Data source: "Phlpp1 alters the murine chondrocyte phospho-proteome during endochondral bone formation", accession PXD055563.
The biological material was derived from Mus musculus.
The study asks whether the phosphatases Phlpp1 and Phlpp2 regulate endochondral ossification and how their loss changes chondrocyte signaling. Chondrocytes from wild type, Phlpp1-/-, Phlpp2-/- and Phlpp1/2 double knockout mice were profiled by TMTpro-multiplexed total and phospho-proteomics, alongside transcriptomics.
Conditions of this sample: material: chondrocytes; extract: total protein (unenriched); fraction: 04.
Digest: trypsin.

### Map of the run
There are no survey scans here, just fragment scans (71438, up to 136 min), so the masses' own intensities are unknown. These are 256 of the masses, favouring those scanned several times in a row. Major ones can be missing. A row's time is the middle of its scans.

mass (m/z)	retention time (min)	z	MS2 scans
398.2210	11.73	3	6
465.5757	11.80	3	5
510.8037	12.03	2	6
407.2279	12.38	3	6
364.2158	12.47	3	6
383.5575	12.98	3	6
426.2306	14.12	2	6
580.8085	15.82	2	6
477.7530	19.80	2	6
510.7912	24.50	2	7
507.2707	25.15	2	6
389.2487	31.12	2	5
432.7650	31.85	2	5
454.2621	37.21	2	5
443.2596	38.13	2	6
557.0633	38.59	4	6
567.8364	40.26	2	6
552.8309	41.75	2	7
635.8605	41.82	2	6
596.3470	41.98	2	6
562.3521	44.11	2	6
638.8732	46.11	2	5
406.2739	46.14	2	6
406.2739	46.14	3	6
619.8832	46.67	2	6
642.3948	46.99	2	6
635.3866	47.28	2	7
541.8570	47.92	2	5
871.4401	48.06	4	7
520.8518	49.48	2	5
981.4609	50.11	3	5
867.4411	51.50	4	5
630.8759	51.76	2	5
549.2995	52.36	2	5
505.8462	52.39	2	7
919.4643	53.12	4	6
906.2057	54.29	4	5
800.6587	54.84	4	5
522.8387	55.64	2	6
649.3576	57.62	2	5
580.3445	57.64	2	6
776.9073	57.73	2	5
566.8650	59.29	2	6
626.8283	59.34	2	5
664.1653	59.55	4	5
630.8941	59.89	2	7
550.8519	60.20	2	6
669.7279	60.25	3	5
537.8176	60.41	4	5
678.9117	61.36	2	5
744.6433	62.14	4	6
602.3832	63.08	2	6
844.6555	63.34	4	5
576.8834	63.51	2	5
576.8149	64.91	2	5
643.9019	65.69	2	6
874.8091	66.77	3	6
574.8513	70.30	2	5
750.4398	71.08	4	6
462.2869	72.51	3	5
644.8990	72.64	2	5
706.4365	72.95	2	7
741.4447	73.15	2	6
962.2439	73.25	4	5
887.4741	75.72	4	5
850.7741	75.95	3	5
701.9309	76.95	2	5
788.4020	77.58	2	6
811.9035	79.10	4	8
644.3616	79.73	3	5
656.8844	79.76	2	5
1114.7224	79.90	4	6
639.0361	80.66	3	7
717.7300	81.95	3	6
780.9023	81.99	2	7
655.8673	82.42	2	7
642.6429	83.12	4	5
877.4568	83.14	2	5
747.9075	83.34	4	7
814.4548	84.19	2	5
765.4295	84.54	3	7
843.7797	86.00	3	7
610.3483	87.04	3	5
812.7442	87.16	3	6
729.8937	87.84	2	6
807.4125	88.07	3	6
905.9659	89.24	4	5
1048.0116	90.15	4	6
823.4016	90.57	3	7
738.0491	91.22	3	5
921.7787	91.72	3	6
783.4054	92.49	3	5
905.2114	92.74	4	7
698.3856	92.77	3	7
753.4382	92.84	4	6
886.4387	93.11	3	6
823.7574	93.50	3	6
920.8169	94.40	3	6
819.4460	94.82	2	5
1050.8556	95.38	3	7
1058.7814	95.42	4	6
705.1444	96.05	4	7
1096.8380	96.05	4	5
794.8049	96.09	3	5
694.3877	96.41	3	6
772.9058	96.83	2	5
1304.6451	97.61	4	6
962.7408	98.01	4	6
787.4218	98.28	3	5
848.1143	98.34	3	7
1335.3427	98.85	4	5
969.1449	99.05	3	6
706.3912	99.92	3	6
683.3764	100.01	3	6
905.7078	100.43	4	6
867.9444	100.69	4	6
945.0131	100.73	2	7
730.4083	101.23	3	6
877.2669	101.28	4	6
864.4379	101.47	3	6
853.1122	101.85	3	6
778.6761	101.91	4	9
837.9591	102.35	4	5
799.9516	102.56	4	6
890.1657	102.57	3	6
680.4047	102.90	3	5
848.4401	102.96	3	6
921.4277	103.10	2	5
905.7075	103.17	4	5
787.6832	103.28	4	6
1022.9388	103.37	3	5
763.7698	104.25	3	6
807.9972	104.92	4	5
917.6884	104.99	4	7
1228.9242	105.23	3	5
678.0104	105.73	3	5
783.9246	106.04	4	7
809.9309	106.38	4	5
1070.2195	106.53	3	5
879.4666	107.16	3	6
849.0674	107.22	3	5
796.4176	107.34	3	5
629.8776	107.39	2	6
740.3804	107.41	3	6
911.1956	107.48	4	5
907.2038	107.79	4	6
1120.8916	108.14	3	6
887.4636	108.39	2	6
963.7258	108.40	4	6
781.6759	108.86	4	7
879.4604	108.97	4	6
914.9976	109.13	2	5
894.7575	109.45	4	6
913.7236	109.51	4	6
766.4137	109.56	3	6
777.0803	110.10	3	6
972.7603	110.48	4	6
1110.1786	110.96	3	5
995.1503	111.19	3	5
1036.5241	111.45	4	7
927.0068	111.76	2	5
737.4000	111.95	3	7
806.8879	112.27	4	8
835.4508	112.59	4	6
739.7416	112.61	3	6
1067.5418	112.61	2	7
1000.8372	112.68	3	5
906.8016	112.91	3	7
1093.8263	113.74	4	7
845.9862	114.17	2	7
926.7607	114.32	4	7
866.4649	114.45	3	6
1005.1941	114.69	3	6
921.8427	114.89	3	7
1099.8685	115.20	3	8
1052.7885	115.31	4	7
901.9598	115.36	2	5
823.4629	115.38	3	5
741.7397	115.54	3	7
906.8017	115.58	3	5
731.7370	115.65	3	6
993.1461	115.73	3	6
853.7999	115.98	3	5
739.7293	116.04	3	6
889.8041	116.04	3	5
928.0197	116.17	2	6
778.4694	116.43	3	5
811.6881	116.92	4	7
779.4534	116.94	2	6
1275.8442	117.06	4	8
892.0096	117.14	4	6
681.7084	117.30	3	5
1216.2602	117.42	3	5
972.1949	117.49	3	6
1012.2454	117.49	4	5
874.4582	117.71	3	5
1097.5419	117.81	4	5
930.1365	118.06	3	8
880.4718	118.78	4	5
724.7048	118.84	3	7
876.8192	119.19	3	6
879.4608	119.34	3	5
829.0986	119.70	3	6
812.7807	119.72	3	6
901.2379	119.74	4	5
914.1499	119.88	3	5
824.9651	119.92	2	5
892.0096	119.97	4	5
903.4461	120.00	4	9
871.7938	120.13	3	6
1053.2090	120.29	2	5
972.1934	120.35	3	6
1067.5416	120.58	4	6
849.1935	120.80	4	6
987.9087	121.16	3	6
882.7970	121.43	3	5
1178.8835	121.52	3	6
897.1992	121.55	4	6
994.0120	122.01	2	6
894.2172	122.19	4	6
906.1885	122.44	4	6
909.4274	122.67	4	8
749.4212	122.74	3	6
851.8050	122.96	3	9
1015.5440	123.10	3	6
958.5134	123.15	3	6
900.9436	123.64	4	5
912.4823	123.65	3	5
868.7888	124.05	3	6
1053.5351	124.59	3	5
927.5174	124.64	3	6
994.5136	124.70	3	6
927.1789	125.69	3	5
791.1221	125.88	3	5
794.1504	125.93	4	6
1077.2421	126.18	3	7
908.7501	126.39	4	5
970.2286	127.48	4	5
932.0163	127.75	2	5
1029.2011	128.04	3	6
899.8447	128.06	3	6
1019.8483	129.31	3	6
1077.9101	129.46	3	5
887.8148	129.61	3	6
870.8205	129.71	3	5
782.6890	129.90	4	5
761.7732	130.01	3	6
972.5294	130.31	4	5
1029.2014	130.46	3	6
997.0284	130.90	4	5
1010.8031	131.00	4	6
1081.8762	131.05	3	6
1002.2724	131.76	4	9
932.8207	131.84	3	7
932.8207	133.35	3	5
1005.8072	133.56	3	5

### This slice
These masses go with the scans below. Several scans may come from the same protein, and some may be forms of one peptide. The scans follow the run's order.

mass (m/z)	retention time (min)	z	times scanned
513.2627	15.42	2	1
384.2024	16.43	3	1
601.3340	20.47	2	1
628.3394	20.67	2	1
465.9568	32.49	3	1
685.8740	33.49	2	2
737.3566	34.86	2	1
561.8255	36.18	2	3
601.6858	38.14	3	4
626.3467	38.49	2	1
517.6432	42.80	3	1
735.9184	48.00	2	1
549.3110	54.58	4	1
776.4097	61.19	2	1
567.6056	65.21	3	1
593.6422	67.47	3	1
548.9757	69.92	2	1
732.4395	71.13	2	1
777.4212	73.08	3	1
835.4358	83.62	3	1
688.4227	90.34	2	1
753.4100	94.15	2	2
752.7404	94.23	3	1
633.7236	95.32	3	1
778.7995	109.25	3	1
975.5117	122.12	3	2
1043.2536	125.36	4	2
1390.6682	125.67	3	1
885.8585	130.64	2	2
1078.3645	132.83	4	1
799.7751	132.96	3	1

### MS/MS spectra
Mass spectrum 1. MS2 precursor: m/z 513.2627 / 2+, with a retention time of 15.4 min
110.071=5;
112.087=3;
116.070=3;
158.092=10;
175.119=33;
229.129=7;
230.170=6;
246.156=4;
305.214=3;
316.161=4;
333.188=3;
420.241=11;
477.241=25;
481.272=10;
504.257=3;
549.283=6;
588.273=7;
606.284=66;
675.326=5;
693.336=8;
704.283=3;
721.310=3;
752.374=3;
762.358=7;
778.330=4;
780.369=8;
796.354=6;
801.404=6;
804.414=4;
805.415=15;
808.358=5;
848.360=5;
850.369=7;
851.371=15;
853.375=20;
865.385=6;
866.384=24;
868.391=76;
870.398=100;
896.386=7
Interpreted peaks: y1 at 175.119; y2 at 246.156; y3 at 333.188; y5 at 477.241; y6 at 606.284; b1 at 420.241; b2 at 549.283; b4 at 693.336; b5 at 780.369; y1-NH3 at 158.092; y2-NH3 at 229.129; y3-NH3 at 316.161; y6-H2O at 588.273; b4-H2O at 675.326; b5-H2O at 762.358; a5 at 752.374; precursor-H2O^2+ at 504.257; immonium R-NH3 at 112.087; cleaved tag at 305.214
Rank 1: (+304.21)-DEGSSAR
Confidence in the match: very strong
Protein: Coiled-coil domain-containing protein 80 (Ccdc80, Q8R2G6) (or a close relative)

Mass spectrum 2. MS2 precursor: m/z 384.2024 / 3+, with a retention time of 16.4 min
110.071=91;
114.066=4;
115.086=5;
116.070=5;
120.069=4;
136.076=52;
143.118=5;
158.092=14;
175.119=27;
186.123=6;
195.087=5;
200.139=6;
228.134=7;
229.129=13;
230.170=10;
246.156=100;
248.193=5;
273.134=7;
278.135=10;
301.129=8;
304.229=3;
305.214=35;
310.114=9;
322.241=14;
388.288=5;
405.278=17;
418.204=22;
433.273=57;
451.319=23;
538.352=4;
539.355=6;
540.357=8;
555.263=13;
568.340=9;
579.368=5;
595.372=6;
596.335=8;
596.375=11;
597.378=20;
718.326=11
Interpreted peaks: y1 at 175.119; y2 at 246.156; y4 at 418.204; y5 at 555.263; y5^2+ at 278.135; y6 at 718.326; b1 at 433.273; b2 at 596.335; y1-NH3 at 158.092; y2-NH3 at 229.129; a1 at 405.278; a2 at 568.340; internal HG at 195.087; internal YH-CO at 273.134; internal YH at 301.129; internal HGD at 310.114; immonium H at 110.071; immonium Y at 136.076; cleaved tag at 305.214
Rank 1: (+304.21)-QYHGDAR
Confidence in the match: very strong
Protein: Decapping and exoribonuclease protein (Dxo, O70348)

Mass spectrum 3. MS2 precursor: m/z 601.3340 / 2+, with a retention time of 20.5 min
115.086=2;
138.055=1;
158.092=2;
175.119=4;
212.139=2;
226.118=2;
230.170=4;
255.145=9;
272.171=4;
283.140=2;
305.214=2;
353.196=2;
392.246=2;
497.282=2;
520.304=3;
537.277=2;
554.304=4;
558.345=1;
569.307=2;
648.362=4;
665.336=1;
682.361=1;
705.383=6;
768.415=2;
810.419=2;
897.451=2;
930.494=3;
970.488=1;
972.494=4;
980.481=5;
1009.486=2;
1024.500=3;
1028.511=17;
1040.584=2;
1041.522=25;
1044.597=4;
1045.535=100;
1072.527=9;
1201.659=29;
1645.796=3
Interpreted peaks: y1 at 175.119; y2 at 272.171; y4 at 497.282; y5 at 554.304; y6 at 682.361; y7 at 810.419; b1 at 392.246; b2 at 520.304; b3 at 648.362; b4 at 705.383; b6 at 930.494; y1-NH3 at 158.092; y2-NH3 at 255.145; y5-NH3 at 537.277; y6-NH3 at 665.336; precursor at 1201.659; cleaved tag at 305.214
Rank 1: (+304.21)-SQQGPQPR
Confidence in the match: very strong
Protein: Angiomotin-like protein 2 (Amotl2, Q8K371)

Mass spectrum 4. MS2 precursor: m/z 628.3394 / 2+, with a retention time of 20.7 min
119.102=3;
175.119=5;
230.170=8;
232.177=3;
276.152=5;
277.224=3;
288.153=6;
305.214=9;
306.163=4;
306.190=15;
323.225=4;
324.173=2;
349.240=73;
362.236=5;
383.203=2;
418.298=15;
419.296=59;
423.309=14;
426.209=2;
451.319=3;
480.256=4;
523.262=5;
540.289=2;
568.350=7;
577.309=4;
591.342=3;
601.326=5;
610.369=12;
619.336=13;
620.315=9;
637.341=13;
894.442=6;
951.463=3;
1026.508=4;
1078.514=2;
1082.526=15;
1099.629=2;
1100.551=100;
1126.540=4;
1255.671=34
Interpreted peaks: y1 at 175.119; y5 at 540.289; y6 at 637.341; y9 at 894.442; b1 at 362.236; b4 at 619.336; y4-NH3 at 426.209; y5-NH3 at 523.262; y6-NH3 at 620.315; b4-H2O at 601.326; a4 at 591.342; precursor at 1255.671; cleaved tag at 305.214
Rank 1: (+304.21)-GP(+15.99)GSPPPGNR
Confidence in the match: weak
Protein: GDP-fucose protein O-fucosyltransferase 4 (Fut11, Q8BHC9), if the peptide is right

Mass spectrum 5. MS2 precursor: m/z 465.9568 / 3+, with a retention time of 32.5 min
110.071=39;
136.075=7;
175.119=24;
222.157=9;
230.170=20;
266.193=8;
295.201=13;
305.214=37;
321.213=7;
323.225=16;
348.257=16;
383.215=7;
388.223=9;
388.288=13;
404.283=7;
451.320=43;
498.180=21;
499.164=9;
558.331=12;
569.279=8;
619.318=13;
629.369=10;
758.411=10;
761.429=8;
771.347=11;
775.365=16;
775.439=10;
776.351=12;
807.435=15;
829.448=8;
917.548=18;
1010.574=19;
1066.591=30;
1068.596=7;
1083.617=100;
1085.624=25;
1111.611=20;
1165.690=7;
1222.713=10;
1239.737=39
Interpreted peaks: y1 at 451.320; b4 at 775.439; b4^2+ at 388.223; y6-H2O at 917.548; b2-NH3 at 558.331; b3-NH3 at 629.369; b4-NH3 at 758.411; b5-NH3 at 829.448; cleaved tag at 305.214
Rank 1: (+304.21)-RNAEAVK(+304.21)
Confidence in the match: strong
Protein: Myosin-8 (Myh8, P13542) (or a close relative)

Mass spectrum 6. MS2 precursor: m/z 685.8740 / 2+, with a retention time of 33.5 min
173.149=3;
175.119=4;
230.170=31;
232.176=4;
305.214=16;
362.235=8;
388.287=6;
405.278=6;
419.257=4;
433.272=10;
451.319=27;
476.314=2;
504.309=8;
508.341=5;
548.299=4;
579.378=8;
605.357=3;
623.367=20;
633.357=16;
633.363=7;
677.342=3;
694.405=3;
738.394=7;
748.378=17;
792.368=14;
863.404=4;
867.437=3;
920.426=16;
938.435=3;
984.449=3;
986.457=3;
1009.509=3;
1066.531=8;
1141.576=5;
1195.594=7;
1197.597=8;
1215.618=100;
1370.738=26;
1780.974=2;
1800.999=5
Interpreted peaks: y1 at 451.319; y3 at 623.367; y4 at 738.394; y5 at 867.437; y7 at 1009.509; b1 at 362.235; b2 at 433.272; b3 at 504.309; b4 at 633.357; b5 at 748.378; b7 at 920.426; y3-H2O at 605.357; a2 at 405.278; a3 at 476.314; precursor at 1370.738; cleaved tag at 305.214
Rank 1: (+304.21)-GAAEDGDK(+304.21)
Confidence in the match: very strong
Protein: B-cell receptor-associated protein 31 (Bcap31, Q61335)

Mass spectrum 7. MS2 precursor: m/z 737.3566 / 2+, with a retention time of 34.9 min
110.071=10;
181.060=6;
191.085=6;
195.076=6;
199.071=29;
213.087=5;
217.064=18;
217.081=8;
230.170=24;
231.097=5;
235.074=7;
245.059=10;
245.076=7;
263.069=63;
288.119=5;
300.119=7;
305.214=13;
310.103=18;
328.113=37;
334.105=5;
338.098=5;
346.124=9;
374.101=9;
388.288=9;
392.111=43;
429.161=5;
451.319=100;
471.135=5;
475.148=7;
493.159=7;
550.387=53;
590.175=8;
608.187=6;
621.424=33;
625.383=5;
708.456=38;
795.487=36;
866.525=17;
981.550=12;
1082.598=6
Interpreted peaks: y1 at 451.319; y2 at 550.387; y3 at 621.424; y4 at 708.456; y5 at 795.487; y6 at 866.525; y7 at 981.550; y8 at 1082.598; b2 at 263.069; b3 at 392.111; b4 at 493.159; b5 at 608.187; b2-CH4SO at 199.071; b2-H2O at 245.059; b3-CH4SO at 328.113; b3-H2O at 374.101; b4-CH4SO at 429.161; b4-H2O at 475.148; b5-H2O at 590.175; a2 at 235.074; internal ET-H2O at 213.087; internal TD at 217.081; internal ET at 231.097; internal DE at 245.076; internal TDA at 288.119; internal DET at 346.124; cleaved tag at 305.214
Rank 1: M(+15.99)DETDASSAVK(+304.21)
Confidence in the match: very strong
Protein: TAR DNA-binding protein 43 (Tardbp, Q921F2)

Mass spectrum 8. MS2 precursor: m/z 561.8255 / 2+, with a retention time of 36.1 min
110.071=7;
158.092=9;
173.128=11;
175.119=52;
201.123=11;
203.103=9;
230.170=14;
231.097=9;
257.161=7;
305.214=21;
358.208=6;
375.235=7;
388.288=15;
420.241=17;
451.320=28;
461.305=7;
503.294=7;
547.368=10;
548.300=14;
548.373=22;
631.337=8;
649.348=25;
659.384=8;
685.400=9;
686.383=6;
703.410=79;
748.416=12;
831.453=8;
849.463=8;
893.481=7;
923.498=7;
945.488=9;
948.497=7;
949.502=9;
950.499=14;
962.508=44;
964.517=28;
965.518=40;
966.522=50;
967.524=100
Interpreted peaks: y1 at 175.119; y3 at 375.235; y6 at 703.410; b1 at 420.241; b2 at 548.300; b3 at 649.348; b4 at 748.416; b5 at 849.463; y1-NH3 at 158.092; y2-NH3 at 257.161; y3-NH3 at 358.208; y6-H2O at 685.400; y6-NH3 at 686.383; b3-H2O at 631.337; b5-H2O at 831.453; cleaved tag at 305.214
Rank 1: (+304.21)-DQTVTVR
Confidence in the match: very strong
Protein: Low-density lipoprotein receptor-related protein 10 (Lrp10, Q7TQH7)

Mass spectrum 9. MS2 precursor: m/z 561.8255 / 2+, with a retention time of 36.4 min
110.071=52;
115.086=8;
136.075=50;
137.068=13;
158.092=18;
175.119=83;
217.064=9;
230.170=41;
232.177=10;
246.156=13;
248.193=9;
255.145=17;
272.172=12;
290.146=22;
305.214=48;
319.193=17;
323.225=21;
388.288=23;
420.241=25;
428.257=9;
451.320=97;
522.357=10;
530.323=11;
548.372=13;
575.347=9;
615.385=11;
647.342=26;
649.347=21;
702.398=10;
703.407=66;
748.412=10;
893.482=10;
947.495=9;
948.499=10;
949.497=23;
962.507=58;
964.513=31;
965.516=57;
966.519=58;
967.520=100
Same precursor as scan 8 and at about the same time. The peaks in common include that scan's b1, b3, b4, y1 and y6.
Interpreted peaks: y1 at 175.119; y5 at 575.347; y6 at 703.407; b1 at 420.241; b3 at 649.347; b4 at 748.412; y1-NH3 at 158.092; cleaved tag at 305.214
Rank 1: (+304.21)-DQTVTVR
Confidence in the match: strong
Protein: Low-density lipoprotein receptor-related protein 10 (Lrp10, Q7TQH7)

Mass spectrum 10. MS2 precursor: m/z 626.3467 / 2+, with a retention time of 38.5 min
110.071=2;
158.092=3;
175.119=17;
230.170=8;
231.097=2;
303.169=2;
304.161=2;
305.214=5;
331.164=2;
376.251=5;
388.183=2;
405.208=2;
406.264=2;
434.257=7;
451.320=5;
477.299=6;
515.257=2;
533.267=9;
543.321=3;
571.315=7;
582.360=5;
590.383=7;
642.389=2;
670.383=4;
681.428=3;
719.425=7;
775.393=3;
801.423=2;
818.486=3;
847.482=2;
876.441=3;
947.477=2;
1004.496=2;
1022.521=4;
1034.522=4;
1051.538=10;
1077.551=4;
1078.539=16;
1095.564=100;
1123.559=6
Interpreted peaks: y1 at 175.119; y2 at 304.161; y3 at 405.208; y4 at 533.267; y6 at 775.393; y7 at 876.441; b1 at 376.251; b2 at 477.299; b3 at 590.383; b4 at 719.425; b5 at 847.482; y1-NH3 at 158.092; y3-NH3 at 388.183; y4-H2O at 515.257; cleaved tag at 305.214
Rank 1: (+304.21)-ATLEQTER
Confidence in the match: very strong
Protein: Myosin-8 (Myh8, P13542) (or a close relative)

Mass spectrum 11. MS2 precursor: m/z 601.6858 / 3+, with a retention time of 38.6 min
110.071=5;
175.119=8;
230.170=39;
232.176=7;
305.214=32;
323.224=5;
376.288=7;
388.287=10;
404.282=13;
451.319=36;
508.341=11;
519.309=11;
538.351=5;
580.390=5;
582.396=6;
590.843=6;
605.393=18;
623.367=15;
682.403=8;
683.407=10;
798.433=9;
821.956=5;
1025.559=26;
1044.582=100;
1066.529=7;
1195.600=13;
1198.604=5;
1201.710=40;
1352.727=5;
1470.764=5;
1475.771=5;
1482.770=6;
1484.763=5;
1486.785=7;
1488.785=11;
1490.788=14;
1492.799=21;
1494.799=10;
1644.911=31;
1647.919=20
Against scan 6, this peptide measures about 432.30 Da heavier. The peaks in common include scan 6's y1 and y3. Shifted by that mass: scan 6's b7 to 1352.727 (b8 here).
Interpreted peaks: y1 at 451.319; y3 at 623.367; y8 at 1066.529; b6^2+ at 590.843; b8 at 1352.727; cleaved tag at 305.214
Rank 1: (+304.21)-K(+304.21)GAAEDGDK(+304.21)
Confidence in the match: strong
Protein: B-cell receptor-associated protein 31 (Bcap31, Q61335)

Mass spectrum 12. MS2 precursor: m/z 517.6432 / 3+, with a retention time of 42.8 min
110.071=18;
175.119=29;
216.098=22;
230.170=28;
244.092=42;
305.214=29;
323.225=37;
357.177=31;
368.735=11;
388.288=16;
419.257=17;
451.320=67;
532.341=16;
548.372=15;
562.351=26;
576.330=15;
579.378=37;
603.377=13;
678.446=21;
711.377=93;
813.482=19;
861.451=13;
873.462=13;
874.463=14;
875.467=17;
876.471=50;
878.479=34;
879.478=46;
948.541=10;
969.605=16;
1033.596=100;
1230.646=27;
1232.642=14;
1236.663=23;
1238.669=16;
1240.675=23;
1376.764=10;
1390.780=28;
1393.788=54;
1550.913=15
Interpreted peaks: y1 at 175.119; y3^2+ at 368.735; y5 at 948.541; b1 at 419.257; b2 at 532.341; b3 at 603.377; precursor at 1550.913; cleaved tag at 305.214
Rank 1: (+304.21)-NLAPDEK(+304.21)R
Confidence in the match: strong
Protein: Luc7-like protein 3 (Luc7l3, Q5SUF2)

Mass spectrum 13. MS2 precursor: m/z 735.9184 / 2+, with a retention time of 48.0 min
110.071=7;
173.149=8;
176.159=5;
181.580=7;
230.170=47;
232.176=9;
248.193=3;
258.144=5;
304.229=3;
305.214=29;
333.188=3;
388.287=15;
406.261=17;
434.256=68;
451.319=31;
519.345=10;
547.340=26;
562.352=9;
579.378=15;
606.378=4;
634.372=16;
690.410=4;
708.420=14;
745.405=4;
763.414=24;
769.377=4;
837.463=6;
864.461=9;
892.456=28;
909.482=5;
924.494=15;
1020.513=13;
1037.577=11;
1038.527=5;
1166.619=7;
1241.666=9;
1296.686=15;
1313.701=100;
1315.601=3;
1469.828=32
Interpreted peaks: y1 at 451.319; y2 at 579.378; y3 at 708.420; y4 at 837.463; y5 at 924.494; y6 at 1037.577; b1 at 434.256; b2 at 547.340; b3 at 634.372; b4 at 763.414; b5 at 892.456; b6 at 1020.513; y2-NH3 at 562.352; y3-H2O at 690.410; b4-H2O at 745.405; a1 at 406.261; a2 at 519.345; a3 at 606.378; a5 at 864.461; cleaved tag at 305.214
Rank 1: (+304.21)-ELSEEQK(+304.21)
Confidence in the match: very strong
Protein: Centrin-3 (Cetn3, O35648) (or a close relative)

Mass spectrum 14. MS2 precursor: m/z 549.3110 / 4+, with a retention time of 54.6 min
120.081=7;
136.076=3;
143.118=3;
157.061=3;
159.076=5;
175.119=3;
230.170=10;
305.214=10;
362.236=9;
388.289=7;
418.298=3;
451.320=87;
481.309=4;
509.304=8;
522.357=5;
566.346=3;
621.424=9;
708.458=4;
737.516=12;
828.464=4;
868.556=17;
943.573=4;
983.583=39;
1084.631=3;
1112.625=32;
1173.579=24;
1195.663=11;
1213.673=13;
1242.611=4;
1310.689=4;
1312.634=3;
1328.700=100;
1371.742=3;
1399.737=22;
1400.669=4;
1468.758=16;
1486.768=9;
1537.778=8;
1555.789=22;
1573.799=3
Against scan 7, the neutral mass is about 720.52 Da heavier. Shared peaks include scan 7's y1, y3 and y4. Moved by the same mass: scan 7's b2 to 983.583 (b3 here), b3 to 1112.625 (b4 here), b4 to 1213.673 (b5 here), b5 to 1328.700 (b6 here).
Interpreted peaks: y1 at 451.320; y3 at 621.424; y4 at 708.458; b1 at 737.516; b2 at 868.556; b3 at 983.583; b4 at 1112.625; b5 at 1213.673; b6 at 1328.700; b7 at 1399.737; b8 at 1486.768; b9 at 1573.799; b5-H2O at 1195.663; b6-H2O at 1310.689; b8-H2O at 1468.758; b9-H2O at 1555.789; a4 at 1084.631; a7 at 1371.742; internal AS at 159.076; cleaved tag at 305.214
Rank 1: (+304.21)-K(+304.21)MDETDASSAVK(+304.21)
Confidence in the match: very strong
Protein: TAR DNA-binding protein 43 (Tardbp, Q921F2)

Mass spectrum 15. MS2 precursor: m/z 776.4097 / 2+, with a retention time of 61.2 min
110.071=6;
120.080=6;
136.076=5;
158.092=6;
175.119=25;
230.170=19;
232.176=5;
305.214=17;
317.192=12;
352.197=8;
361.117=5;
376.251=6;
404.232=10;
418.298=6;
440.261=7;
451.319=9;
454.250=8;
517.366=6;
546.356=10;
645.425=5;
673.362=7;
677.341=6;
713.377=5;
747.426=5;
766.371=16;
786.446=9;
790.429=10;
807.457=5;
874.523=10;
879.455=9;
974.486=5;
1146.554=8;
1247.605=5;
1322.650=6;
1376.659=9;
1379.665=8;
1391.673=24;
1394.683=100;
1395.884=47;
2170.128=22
Interpreted peaks: y1 at 175.119; y3 at 317.192; y6 at 673.362; y7 at 786.446; y10 at 1146.554; b4 at 766.371; b5 at 879.455; y1-NH3 at 158.092; cleaved tag at 305.214
Rank 1: (+304.21)-TC(+57.02)AELVQEAAR
Confidence in the match: very strong
Protein: Deaminated glutathione amidase (Nit1, Q8VDK1)

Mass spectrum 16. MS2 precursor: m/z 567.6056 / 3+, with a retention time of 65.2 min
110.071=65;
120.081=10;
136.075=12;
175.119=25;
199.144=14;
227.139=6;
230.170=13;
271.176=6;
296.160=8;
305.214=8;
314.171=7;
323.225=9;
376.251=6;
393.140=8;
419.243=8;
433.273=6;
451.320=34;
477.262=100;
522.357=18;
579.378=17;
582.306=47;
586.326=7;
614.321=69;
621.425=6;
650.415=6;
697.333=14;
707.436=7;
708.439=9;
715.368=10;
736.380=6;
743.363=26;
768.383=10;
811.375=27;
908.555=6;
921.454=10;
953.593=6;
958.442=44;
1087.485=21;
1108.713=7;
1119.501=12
Interpreted peaks: y1 at 175.119; y3 at 419.243; y4 at 582.306; y5 at 697.333; y6 at 811.375; y7 at 958.442; y8 at 1087.485; b2 at 477.262; b3 at 614.321; b4 at 743.363; b7 at 1119.501; y2-NH3 at 271.176; a3 at 586.326; a4 at 715.368; internal NDY at 393.140; immonium H at 110.071; immonium F at 120.081; immonium Y at 136.075; cleaved tag at 305.214
Rank 1: (+304.21)-GDHEFNDYMIR
Confidence in the match: very strong
Protein: Cap-specific mRNA (nucleoside-2'-O-)-methyltransferase 1 (Cmtr1, Q9DBC3)

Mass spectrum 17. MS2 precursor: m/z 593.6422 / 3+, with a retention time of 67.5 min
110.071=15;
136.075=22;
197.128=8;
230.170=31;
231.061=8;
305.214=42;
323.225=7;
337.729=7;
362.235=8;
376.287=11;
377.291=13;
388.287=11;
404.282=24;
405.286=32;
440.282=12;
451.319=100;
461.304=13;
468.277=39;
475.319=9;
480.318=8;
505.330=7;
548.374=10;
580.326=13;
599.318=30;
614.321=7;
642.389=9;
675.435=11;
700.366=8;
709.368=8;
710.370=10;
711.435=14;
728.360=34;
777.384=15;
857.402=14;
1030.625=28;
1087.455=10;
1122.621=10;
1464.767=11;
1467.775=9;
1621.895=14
Interpreted peaks: y1 at 451.319; b1 at 468.277; b2 at 599.318; b3 at 728.360; b4 at 857.402; b6 at 1087.455; y3-NH3 at 675.435; a1 at 440.282; a3 at 700.366; internal N(+0.98)D at 231.061; immonium Y at 136.075; cleaved tag at 305.214
Rank 1: (+304.21)-YMEEN(+0.98)DQLK(+304.21)
Confidence in the match: strong
Protein: B-cell receptor-associated protein 31 (Bcap31, Q61335)

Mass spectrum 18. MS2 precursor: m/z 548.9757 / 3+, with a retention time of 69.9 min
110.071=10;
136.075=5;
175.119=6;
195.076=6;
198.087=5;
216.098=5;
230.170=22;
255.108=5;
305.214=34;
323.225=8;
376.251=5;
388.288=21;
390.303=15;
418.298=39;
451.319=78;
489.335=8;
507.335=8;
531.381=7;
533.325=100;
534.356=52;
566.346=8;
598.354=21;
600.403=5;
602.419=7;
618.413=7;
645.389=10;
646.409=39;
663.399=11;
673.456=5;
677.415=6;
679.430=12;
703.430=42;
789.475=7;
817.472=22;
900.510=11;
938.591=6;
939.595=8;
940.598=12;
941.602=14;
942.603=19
Interpreted peaks: y1 at 451.319; y2 at 598.354; b1 at 418.298; b2 at 533.325; b3 at 646.409; b4 at 703.430; b5 at 817.472; y2-CH4SO at 534.356; y3-CH4SO at 663.399; b6-H2O at 900.510; a1 at 390.303; a3 at 618.413; a5 at 789.475; internal NT-H2O at 198.087; internal NT at 216.098; cleaved tag at 305.214
Rank 1: (+304.21)-LDIGNTEM(+15.99)K(+304.21)
Confidence in the match: very strong
Protein: B-cell receptor-associated protein 31 (Bcap31, Q61335)

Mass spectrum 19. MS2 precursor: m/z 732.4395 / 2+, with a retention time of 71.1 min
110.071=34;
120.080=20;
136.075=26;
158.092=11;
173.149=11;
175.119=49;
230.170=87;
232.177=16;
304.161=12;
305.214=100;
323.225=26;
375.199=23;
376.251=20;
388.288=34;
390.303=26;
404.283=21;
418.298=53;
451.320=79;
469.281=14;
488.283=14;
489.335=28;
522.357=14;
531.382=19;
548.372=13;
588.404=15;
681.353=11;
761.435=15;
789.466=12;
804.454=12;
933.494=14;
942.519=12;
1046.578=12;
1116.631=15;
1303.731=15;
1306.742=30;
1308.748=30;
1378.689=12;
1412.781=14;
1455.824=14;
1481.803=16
Interpreted peaks: y1 at 451.320; y2 at 522.357; y4 at 804.454; y5 at 933.494; y6 at 1046.578; b1 at 418.298; b2 at 531.382; b4 at 789.466; b5 at 942.519; a1 at 390.303; immonium H at 110.071; cleaved tag at 305.214
Rank 1: (+304.21)-LLEEH(+15.99)AK(+304.21)
Confidence in the match: strong
Protein: B-cell receptor-associated protein 31 (Bcap31, Q61335)

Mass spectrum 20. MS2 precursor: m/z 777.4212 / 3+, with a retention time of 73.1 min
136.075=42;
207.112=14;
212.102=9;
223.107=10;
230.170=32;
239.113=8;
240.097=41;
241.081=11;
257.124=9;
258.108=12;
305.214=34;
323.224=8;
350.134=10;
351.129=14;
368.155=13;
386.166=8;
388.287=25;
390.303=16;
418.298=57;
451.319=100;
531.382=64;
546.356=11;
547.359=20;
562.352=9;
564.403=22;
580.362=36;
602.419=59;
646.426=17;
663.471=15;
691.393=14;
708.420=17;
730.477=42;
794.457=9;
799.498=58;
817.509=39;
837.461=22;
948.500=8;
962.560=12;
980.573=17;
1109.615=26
Interpreted peaks: y1 at 451.319; y2 at 580.362; y3 at 708.420; y4 at 837.461; b1 at 418.298; b2 at 531.382; b3 at 602.419; b4 at 730.477; b5 at 817.509; b6 at 980.573; b7 at 1109.615; y2-H2O at 562.352; y3-NH3 at 691.393; y5-NH3 at 948.500; b5-H2O at 799.498; b6-H2O at 962.560; a1 at 390.303; internal EQ-H2O at 240.097; internal QQ at 257.124; internal EQ at 258.108; internal EQQ-H2O at 368.155; internal EQQ at 386.166; immonium Y at 136.075; cleaved tag at 305.214
Rank 1: (+304.21)-LLAQSYEQQQEQEK(+304.21)
Confidence in the match: very strong
Protein: Angiomotin-like protein 2 (Amotl2, Q8K371)

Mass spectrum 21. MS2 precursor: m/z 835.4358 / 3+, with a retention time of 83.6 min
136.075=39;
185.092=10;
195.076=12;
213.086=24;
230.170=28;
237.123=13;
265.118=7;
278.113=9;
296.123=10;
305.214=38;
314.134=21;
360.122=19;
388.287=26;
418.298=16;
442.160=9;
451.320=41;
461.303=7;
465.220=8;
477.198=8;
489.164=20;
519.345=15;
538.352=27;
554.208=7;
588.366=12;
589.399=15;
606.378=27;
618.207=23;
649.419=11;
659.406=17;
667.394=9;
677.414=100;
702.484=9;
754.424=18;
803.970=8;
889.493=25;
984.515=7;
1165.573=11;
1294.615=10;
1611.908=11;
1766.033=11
Interpreted peaks: y1 at 451.320; y2 at 538.352; y3 at 667.394; y4 at 754.424; y6 at 984.515; b1 at 418.298; b2 at 519.345; b3 at 606.378; b4 at 677.414; b6 at 889.493; b8 at 1165.573; b9 at 1294.615; b3-H2O at 588.366; b4-H2O at 659.406; a4 at 649.419; internal PD-CO at 185.092; internal PD at 213.086; internal PDM(+15.99) at 360.122; internal PDM(+15.99)E at 489.164; internal PDM(+15.99)EE at 618.207; cleaved tag at 305.214
Rank 1: (+304.21)-ITSAPDM(+15.99)EEILTESESK(+304.21)
Confidence in the match: very strong
Protein: Translin-associated protein X (Tsnax, Q9QZE7)

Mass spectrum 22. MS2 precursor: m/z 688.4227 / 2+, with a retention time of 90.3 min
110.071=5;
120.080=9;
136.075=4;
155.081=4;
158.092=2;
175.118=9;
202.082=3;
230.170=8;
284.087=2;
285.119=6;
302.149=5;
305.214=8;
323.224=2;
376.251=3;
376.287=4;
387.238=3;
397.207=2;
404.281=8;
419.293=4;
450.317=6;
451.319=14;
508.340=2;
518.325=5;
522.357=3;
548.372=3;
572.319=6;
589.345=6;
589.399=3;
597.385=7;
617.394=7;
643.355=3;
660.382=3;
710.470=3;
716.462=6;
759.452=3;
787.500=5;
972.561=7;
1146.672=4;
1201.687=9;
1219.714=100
Interpreted peaks: y1 at 175.118; y5 at 589.345; y6 at 660.382; y7 at 759.452; y9 at 972.561; b1 at 404.281; b2 at 518.325; b3 at 617.394; b4 at 716.462; b5 at 787.500; y1-NH3 at 158.092; y5-NH3 at 572.319; y6-NH3 at 643.355; a1 at 376.287; a3 at 589.399; internal PGF at 302.149; immonium F at 120.080; cleaved tag at 305.214
Rank 1: (+304.21)-VNVVAPGFIR
Confidence in the match: very strong
Protein: 3-oxoacyl-[acyl-carrier-protein] reductase (Cbr4, Q91VT4)

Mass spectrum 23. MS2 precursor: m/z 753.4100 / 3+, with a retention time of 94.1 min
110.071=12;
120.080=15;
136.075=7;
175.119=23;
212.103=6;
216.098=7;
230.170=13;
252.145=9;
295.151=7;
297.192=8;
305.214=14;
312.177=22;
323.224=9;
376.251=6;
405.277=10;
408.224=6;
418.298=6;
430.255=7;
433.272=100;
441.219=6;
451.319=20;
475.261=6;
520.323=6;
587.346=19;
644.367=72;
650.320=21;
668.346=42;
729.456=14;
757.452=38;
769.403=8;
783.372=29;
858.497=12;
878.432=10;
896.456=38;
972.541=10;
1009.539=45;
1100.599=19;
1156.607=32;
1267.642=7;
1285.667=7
Interpreted peaks: y1 at 175.119; y2 at 312.177; y3 at 441.219; y5 at 668.346; y6 at 783.372; y7 at 896.456; y8 at 1009.539; y9 at 1156.607; b1 at 433.272; b3 at 587.346; b4 at 644.367; b5 at 757.452; b6 at 858.497; b7 at 972.541; b8 at 1100.599; y2-NH3 at 295.151; y10-NH3 at 1267.642; a1 at 405.277; a5 at 729.456; internal PGG at 212.103; internal TN at 216.098; immonium H at 110.071; immonium F at 120.080; cleaved tag at 305.214
Rank 1: (+304.21)-QPGGITNQFLLDNLEHR via the M+2 peak
Confidence in the match: very strong
Protein: GDP-fucose protein O-fucosyltransferase 4 (Fut11, Q8BHC9)

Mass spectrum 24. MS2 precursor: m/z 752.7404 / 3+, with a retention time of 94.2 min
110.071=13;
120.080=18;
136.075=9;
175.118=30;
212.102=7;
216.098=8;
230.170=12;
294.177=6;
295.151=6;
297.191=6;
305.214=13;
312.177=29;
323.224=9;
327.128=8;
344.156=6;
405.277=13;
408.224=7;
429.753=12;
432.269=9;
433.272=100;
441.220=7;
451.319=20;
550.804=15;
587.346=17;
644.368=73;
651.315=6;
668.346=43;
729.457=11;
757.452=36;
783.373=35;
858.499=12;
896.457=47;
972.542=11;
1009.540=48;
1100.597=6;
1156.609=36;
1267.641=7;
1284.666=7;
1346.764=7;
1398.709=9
Interpreted peaks: y1 at 175.118; y2 at 312.177; y3 at 441.220; y5 at 668.346; y6 at 783.373; y7 at 896.457; y8 at 1009.540; y9 at 1156.609; y10 at 1284.666; y11 at 1398.709; b1 at 433.272; b3 at 587.346; b4 at 644.368; b5 at 757.452; b6 at 858.499; b7 at 972.542; b8 at 1100.597; y2-NH3 at 295.151; y5-NH3 at 651.315; y10-NH3 at 1267.641; a1 at 405.277; a5 at 729.457; internal PGG at 212.102; internal TN at 216.098; internal TNQ at 344.156; immonium H at 110.071; immonium F at 120.080; cleaved tag at 305.214
Rank 1: (+304.21)-QPGGITNQFLLDNLEHR
Confidence in the match: very strong
Protein: GDP-fucose protein O-fucosyltransferase 4 (Fut11, Q8BHC9)

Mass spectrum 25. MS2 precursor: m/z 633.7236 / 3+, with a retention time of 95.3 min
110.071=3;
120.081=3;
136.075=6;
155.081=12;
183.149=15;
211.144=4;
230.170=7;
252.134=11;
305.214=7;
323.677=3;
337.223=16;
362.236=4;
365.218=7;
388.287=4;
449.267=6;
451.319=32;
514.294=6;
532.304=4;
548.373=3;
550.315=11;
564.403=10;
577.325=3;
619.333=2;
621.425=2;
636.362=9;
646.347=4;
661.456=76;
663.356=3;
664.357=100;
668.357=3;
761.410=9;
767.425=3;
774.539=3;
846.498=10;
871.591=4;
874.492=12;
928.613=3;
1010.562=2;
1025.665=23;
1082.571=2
Interpreted peaks: y1 at 451.319; y2 at 564.403; y3 at 661.456; y4 at 774.539; y5 at 871.591; y6 at 928.613; y7 at 1025.665; b1 at 362.236; b2 at 449.267; b3 at 550.315; b4 at 664.357; b5 at 761.410; b6 at 874.492; b3-H2O at 532.304; b4-H2O at 646.347; b8-H2O at 1010.562; a4 at 636.362; a6 at 846.498; internal PG at 155.081; internal PL-CO at 183.149; internal PL at 211.144; internal PGP at 252.134; internal PLPG at 365.218; cleaved tag at 305.214
Rank 1: (+304.21)-GSTNPLPGPLPLK(+304.21)
Confidence in the match: very strong
Protein: Nucleolar protein 8 (Nol8, Q3UHX0)

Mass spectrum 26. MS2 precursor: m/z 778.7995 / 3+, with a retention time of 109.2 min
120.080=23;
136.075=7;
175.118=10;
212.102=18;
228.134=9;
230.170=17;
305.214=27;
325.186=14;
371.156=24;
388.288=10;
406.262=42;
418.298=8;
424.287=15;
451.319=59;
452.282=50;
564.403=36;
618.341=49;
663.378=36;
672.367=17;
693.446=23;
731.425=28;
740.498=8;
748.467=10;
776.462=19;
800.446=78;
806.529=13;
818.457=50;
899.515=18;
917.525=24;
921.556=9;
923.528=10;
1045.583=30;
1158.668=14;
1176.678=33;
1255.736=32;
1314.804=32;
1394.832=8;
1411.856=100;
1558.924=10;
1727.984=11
Interpreted peaks: y1 at 175.118; y6 at 672.367; y9 at 1314.804; y10 at 1411.856; y11 at 1558.924; b1 at 452.282; b3 at 663.378; b4 at 776.462; b5 at 923.528; y10-NH3 at 1394.832; a1 at 424.287; a4 at 748.467; internal PNL at 325.186; internal PPLK(+304.21) at 740.498; immonium F at 120.080; cleaved tag at 305.214
Rank 1: (+304.21)-FPNLFPPLK(+304.21)PETVAR
Confidence in the match: very strong
Protein: Short-chain dehydrogenase/reductase 3 (Dhrs3, O88876)
Looks chimeric with: (+304.21)-TPDLSVQLPSADLELK(+304.21), 3+, precursor 778.78. Ions: y1 at 451.319; y2 at 564.403; b3 at 618.341; y3 at 693.446; b4 at 731.425; y4 at 806.529; b5 at 818.457; b6 at 917.525; y5 at 921.556; b7 at 1045.583; b8 at 1158.668; y8 at 1176.678

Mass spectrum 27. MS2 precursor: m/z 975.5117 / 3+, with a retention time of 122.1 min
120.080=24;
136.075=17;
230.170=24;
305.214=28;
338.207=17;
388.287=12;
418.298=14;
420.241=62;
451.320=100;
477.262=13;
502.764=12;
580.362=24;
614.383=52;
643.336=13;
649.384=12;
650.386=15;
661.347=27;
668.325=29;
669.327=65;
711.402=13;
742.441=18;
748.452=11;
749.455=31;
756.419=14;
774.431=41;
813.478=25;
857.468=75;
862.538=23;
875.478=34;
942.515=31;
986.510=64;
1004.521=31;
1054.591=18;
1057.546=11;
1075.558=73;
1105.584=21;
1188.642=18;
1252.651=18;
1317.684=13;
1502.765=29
Interpreted peaks: y1 at 451.320; y2 at 614.383; y3 at 742.441; y4 at 813.478; y5 at 942.515; y6 at 1105.584; y7 at 1252.651; b1 at 420.241; b2 at 477.262; b4 at 661.347; b5 at 774.431; b6 at 875.478; b7 at 1004.521; b8 at 1075.558; b9 at 1188.642; b10 at 1317.684; b12 at 1502.765; b4-H2O at 643.336; b5-H2O at 756.419; b6-H2O at 857.468; b7-H2O at 986.510; b8-H2O at 1057.546; immonium F at 120.080; immonium Y at 136.075; cleaved tag at 305.214
Rank 1: (+304.21)-N(+0.98)GPSLTEALENAGIFYEAQYK(+304.21)
Confidence in the match: very strong
Protein: Regulation of nuclear pre-mRNA domain-containing protein 2 (Rprd2, Q6NXI6)

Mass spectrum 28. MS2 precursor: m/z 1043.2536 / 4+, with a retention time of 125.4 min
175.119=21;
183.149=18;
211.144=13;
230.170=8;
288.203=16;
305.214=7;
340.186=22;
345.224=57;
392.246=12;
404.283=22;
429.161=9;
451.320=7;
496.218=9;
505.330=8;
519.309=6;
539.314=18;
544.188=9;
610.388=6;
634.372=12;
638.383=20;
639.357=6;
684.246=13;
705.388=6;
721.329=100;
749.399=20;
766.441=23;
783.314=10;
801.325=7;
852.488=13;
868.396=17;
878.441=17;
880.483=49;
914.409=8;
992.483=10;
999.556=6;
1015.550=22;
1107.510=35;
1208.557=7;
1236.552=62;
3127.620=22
Interpreted peaks: y1 at 175.119; y2 at 288.203; y3 at 345.224; y4 at 496.218; y7 at 721.329; y8 at 868.396; b1 at 404.283; b2 at 505.330; b3 at 634.372; b4 at 749.399; b5 at 878.441; b6 at 992.483; b7 at 1107.510; b8 at 1236.552; a8 at 1208.557; internal PI-CO at 183.149; internal PI at 211.144; internal EPI at 340.186; internal PSED at 429.161; internal PSEDD at 544.188; cleaved tag at 305.214
Rank 1: (+304.21)-VTEDENDEPIEIPSEDDGTVLLSTVTAQFPGAC(+47.98)GLR
Confidence in the match: weak
Protein: TAR DNA-binding protein 43 (Tardbp, Q921F2), if the peptide is right

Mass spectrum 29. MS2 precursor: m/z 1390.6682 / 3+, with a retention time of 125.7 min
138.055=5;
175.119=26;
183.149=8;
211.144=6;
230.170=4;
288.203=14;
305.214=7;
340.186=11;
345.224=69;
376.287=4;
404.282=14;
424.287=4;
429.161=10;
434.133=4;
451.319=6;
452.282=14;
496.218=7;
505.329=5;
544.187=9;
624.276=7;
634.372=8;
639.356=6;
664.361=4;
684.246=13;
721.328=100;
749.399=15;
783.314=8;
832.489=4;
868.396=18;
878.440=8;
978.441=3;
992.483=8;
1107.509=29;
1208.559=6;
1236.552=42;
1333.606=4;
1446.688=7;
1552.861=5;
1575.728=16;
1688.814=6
Interpreted peaks: y1 at 175.119; y2 at 288.203; y3 at 345.224; y4 at 496.218; y6 at 624.276; y7 at 721.328; y8 at 868.396; b1 at 404.282; b2 at 505.329; b3 at 634.372; b4 at 749.399; b5 at 878.440; b6 at 992.483; b7 at 1107.509; b8 at 1236.552; b9 at 1333.606; b10 at 1446.688; b11 at 1575.728; b12 at 1688.814; a1 at 376.287; a8 at 1208.559; internal PI-CO at 183.149; internal PI at 211.144; internal EPI at 340.186; internal PSED at 429.161; internal PGAC(+47.98)G at 434.133; internal PSEDD at 544.187; cleaved tag at 305.214
Rank 1: (+304.21)-VTEDENDEPIEIPSEDDGTVLLSTVTAQFPGAC(+47.98)GLR
Confidence in the match: strong
Protein: TAR DNA-binding protein 43 (Tardbp, Q921F2)

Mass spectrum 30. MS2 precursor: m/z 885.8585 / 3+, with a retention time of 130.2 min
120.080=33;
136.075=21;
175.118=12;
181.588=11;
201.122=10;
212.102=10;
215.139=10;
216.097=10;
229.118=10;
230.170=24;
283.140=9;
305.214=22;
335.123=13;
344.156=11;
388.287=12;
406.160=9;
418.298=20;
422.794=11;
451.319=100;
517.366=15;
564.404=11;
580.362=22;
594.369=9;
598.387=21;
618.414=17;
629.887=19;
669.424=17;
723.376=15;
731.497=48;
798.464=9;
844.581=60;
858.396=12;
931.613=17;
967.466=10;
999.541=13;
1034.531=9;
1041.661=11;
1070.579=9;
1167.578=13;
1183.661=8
Interpreted peaks: y1 at 451.319; y2 at 598.387; y3 at 669.424; y4 at 798.464; y6 at 999.541; y7 at 1070.579; y8 at 1183.661; b1 at 418.298; b2 at 517.366; b3 at 618.414; b4 at 731.497; b5 at 844.581; b6 at 931.613; b7-H2O at 1041.661; internal VT at 201.122; internal TL at 215.139; internal SQ at 216.097; internal SQQ at 344.156; immonium F at 120.080; cleaved tag at 305.214
Rank 1: (+304.21)-LVTLISQQATLLASNEAFK(+304.21)
Confidence in the match: very strong
Protein: B-cell receptor-associated protein 31 (Bcap31, Q61335)

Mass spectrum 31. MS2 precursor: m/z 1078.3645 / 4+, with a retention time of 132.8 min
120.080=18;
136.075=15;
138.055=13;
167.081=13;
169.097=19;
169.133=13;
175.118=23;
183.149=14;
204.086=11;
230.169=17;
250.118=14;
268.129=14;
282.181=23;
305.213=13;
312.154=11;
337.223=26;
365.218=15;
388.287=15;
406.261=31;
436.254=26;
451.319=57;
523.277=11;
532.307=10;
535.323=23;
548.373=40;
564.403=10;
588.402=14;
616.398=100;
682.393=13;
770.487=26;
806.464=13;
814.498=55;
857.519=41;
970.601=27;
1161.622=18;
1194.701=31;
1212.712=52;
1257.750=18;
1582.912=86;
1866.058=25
Interpreted peaks: y1 at 175.118; y7 at 770.487; y8 at 857.519; y9 at 970.601; y12 at 1257.750; y15 at 1582.912; y18 at 1866.058; b1 at 406.261; b3 at 616.398; b5 at 814.498; b9 at 1212.712; b9-H2O at 1194.701; a3 at 588.402; internal PA at 169.097; internal LPA at 282.181; internal PGPL at 365.218; cleaved tag at 305.213
Rank 1: (+304.21)-TPIPTPSTLPALATVSEPPGPLPSVPVESSLLSGVVQVLR via the M+3 peak
Confidence in the match: strong
Protein: Low-density lipoprotein receptor-related protein 10 (Lrp10, Q7TQH7)

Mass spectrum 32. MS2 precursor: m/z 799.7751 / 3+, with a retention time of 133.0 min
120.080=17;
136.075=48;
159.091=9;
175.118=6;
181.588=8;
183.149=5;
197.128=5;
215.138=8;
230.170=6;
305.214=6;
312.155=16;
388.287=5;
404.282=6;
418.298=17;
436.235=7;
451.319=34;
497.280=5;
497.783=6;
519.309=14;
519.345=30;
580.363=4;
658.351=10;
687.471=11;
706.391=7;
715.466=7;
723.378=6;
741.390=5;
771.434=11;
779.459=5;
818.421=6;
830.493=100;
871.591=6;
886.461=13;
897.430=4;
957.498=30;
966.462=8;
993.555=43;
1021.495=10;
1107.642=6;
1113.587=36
Interpreted peaks: y1 at 175.118; y9 at 1021.495; b1 at 418.298; b2 at 519.345; b4 at 715.466; b5 at 830.493; b6 at 993.555; y6-CH4SO at 658.351; y7-CH4SO at 771.434; y8-CH4SO at 886.461; y9-CH4SO at 957.498; y11-CH4SO at 1113.587; a4 at 687.471; internal PV at 197.128; internal LT at 215.138; internal PVD at 312.155; immonium Y at 136.075; cleaved tag at 305.214
Rank 1: (+304.21)-LTPVDYLLGVADLTGELM(+15.99)R via the M+1 peak
Confidence in the match: strong
Protein: Translin-associated protein X (Tsnax, Q9QZE7)

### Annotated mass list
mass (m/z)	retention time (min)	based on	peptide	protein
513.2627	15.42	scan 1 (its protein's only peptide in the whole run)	(+304.21)-DEGSSAR	Ccdc80 (or a close relative) (rests on one peptide)
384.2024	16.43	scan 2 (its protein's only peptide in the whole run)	(+304.21)-QYHGDAR	Dxo (rests on one peptide)
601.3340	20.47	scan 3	(+304.21)-SQQGPQPR	Amotl2
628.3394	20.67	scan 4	(+304.21)-GP(+15.99)GSPPPGNR (only a guess)	Fut11, if the peptide is right
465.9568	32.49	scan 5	(+304.21)-RNAEAVK(+304.21)	Myh8 (or a close relative)
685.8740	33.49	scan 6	(+304.21)-GAAEDGDK(+304.21)	Bcap31
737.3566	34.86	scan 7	M(+15.99)DETDASSAVK(+304.21)	Tardbp
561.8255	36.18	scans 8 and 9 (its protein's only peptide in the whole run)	(+304.21)-DQTVTVR	Lrp10 (rests on one peptide)
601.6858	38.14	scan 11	(+304.21)-K(+304.21)GAAEDGDK(+304.21)	Bcap31
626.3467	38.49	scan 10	(+304.21)-ATLEQTER	Myh8 (or a close relative)
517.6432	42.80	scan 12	(+304.21)-NLAPDEK(+304.21)R	Luc7l3
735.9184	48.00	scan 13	(+304.21)-ELSEEQK(+304.21)	Cetn3 (or a close relative)
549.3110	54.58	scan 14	(+304.21)-K(+304.21)MDETDASSAVK(+304.21)	Tardbp
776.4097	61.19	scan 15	(+304.21)-TC(+57.02)AELVQEAAR	Nit1
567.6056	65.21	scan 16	(+304.21)-GDHEFNDYMIR	Cmtr1
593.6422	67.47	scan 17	(+304.21)-YMEEN(+0.98)DQLK(+304.21)	Bcap31
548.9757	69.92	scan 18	(+304.21)-LDIGNTEM(+15.99)K(+304.21)	Bcap31
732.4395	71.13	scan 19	(+304.21)-LLEEH(+15.99)AK(+304.21)	Bcap31
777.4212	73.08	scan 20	(+304.21)-LLAQSYEQQQEQEK(+304.21)	Amotl2
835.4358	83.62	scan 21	(+304.21)-ITSAPDM(+15.99)EEILTESESK(+304.21)	Tsnax
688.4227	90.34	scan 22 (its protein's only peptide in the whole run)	(+304.21)-VNVVAPGFIR	Cbr4 (rests on one peptide)
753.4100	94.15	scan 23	(+304.21)-QPGGITNQFLLDNLEHR via the M+2 peak	Fut11
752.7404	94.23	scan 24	(+304.21)-QPGGITNQFLLDNLEHR	Fut11
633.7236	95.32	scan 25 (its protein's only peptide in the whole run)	(+304.21)-GSTNPLPGPLPLK(+304.21)	Nol8 (rests on one peptide)
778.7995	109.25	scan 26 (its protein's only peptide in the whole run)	(+304.21)-FPNLFPPLK(+304.21)PETVAR	Dhrs3 (rests on one peptide)
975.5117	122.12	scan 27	(+304.21)-N(+0.98)GPSLTEALENAGIFYEAQYK(+304.21)	Rprd2
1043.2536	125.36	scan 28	(+304.21)-VTEDENDEPIEIPSEDDGTVLLSTVTAQFPGAC(+47.98)GLR (only a guess)	Tardbp, if the peptide is right
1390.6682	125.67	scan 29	(+304.21)-VTEDENDEPIEIPSEDDGTVLLSTVTAQFPGAC(+47.98)GLR	Tardbp
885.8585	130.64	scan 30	(+304.21)-LVTLISQQATLLASNEAFK(+304.21)	Bcap31
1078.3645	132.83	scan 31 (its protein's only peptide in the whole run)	(+304.21)-TPIPTPSTLPALATVSEPPGPLPSVPVESSLLSGVVQVLR via the M+3 peak	Lrp10 (rests on one peptide)
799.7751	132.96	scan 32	(+304.21)-LTPVDYLLGVADLTGELM(+15.99)R via the M+1 peak	Tsnax

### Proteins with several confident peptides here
- Scans 3 and 20: 2 peptides of Angiomotin-like protein 2 (Amotl2, Q8K371). These scans cover residues 191-198 and 419-432 of its 772 residues.
- Scans 5 and 10: 2 peptides of Myosin-8 (Myh8, P13542). These scans cover residues 1693-1700 and 1835-1841 of its 1937 residues. Each could also come from a close relative.
- Scans 6, 11, 17, 18, 19 and 30: 6 peptides of B-cell receptor-associated protein 31 (Bcap31, Q61335). These scans cover residues 119-137, 150-176 and 225-231 of its 245 residues.
- Scans 7, 14 and 29: 3 peptides of TAR DNA-binding protein 43 (Tardbp, Q921F2). These scans cover residues 7-42 and 84-95 of its 414 residues. Scan 28 may belong here too.
- Scans 8, 9 and 31: 2 peptides of Low-density lipoprotein receptor-related protein 10 (Lrp10, Q7TQH7). These scans cover residues 67-73 and 620-659 of its 713 residues.
- Scans 21 and 32: 2 peptides of Translin-associated protein X (Tsnax, Q9QZE7). These scans cover residues 77-93 and 182-200 of its 290 residues.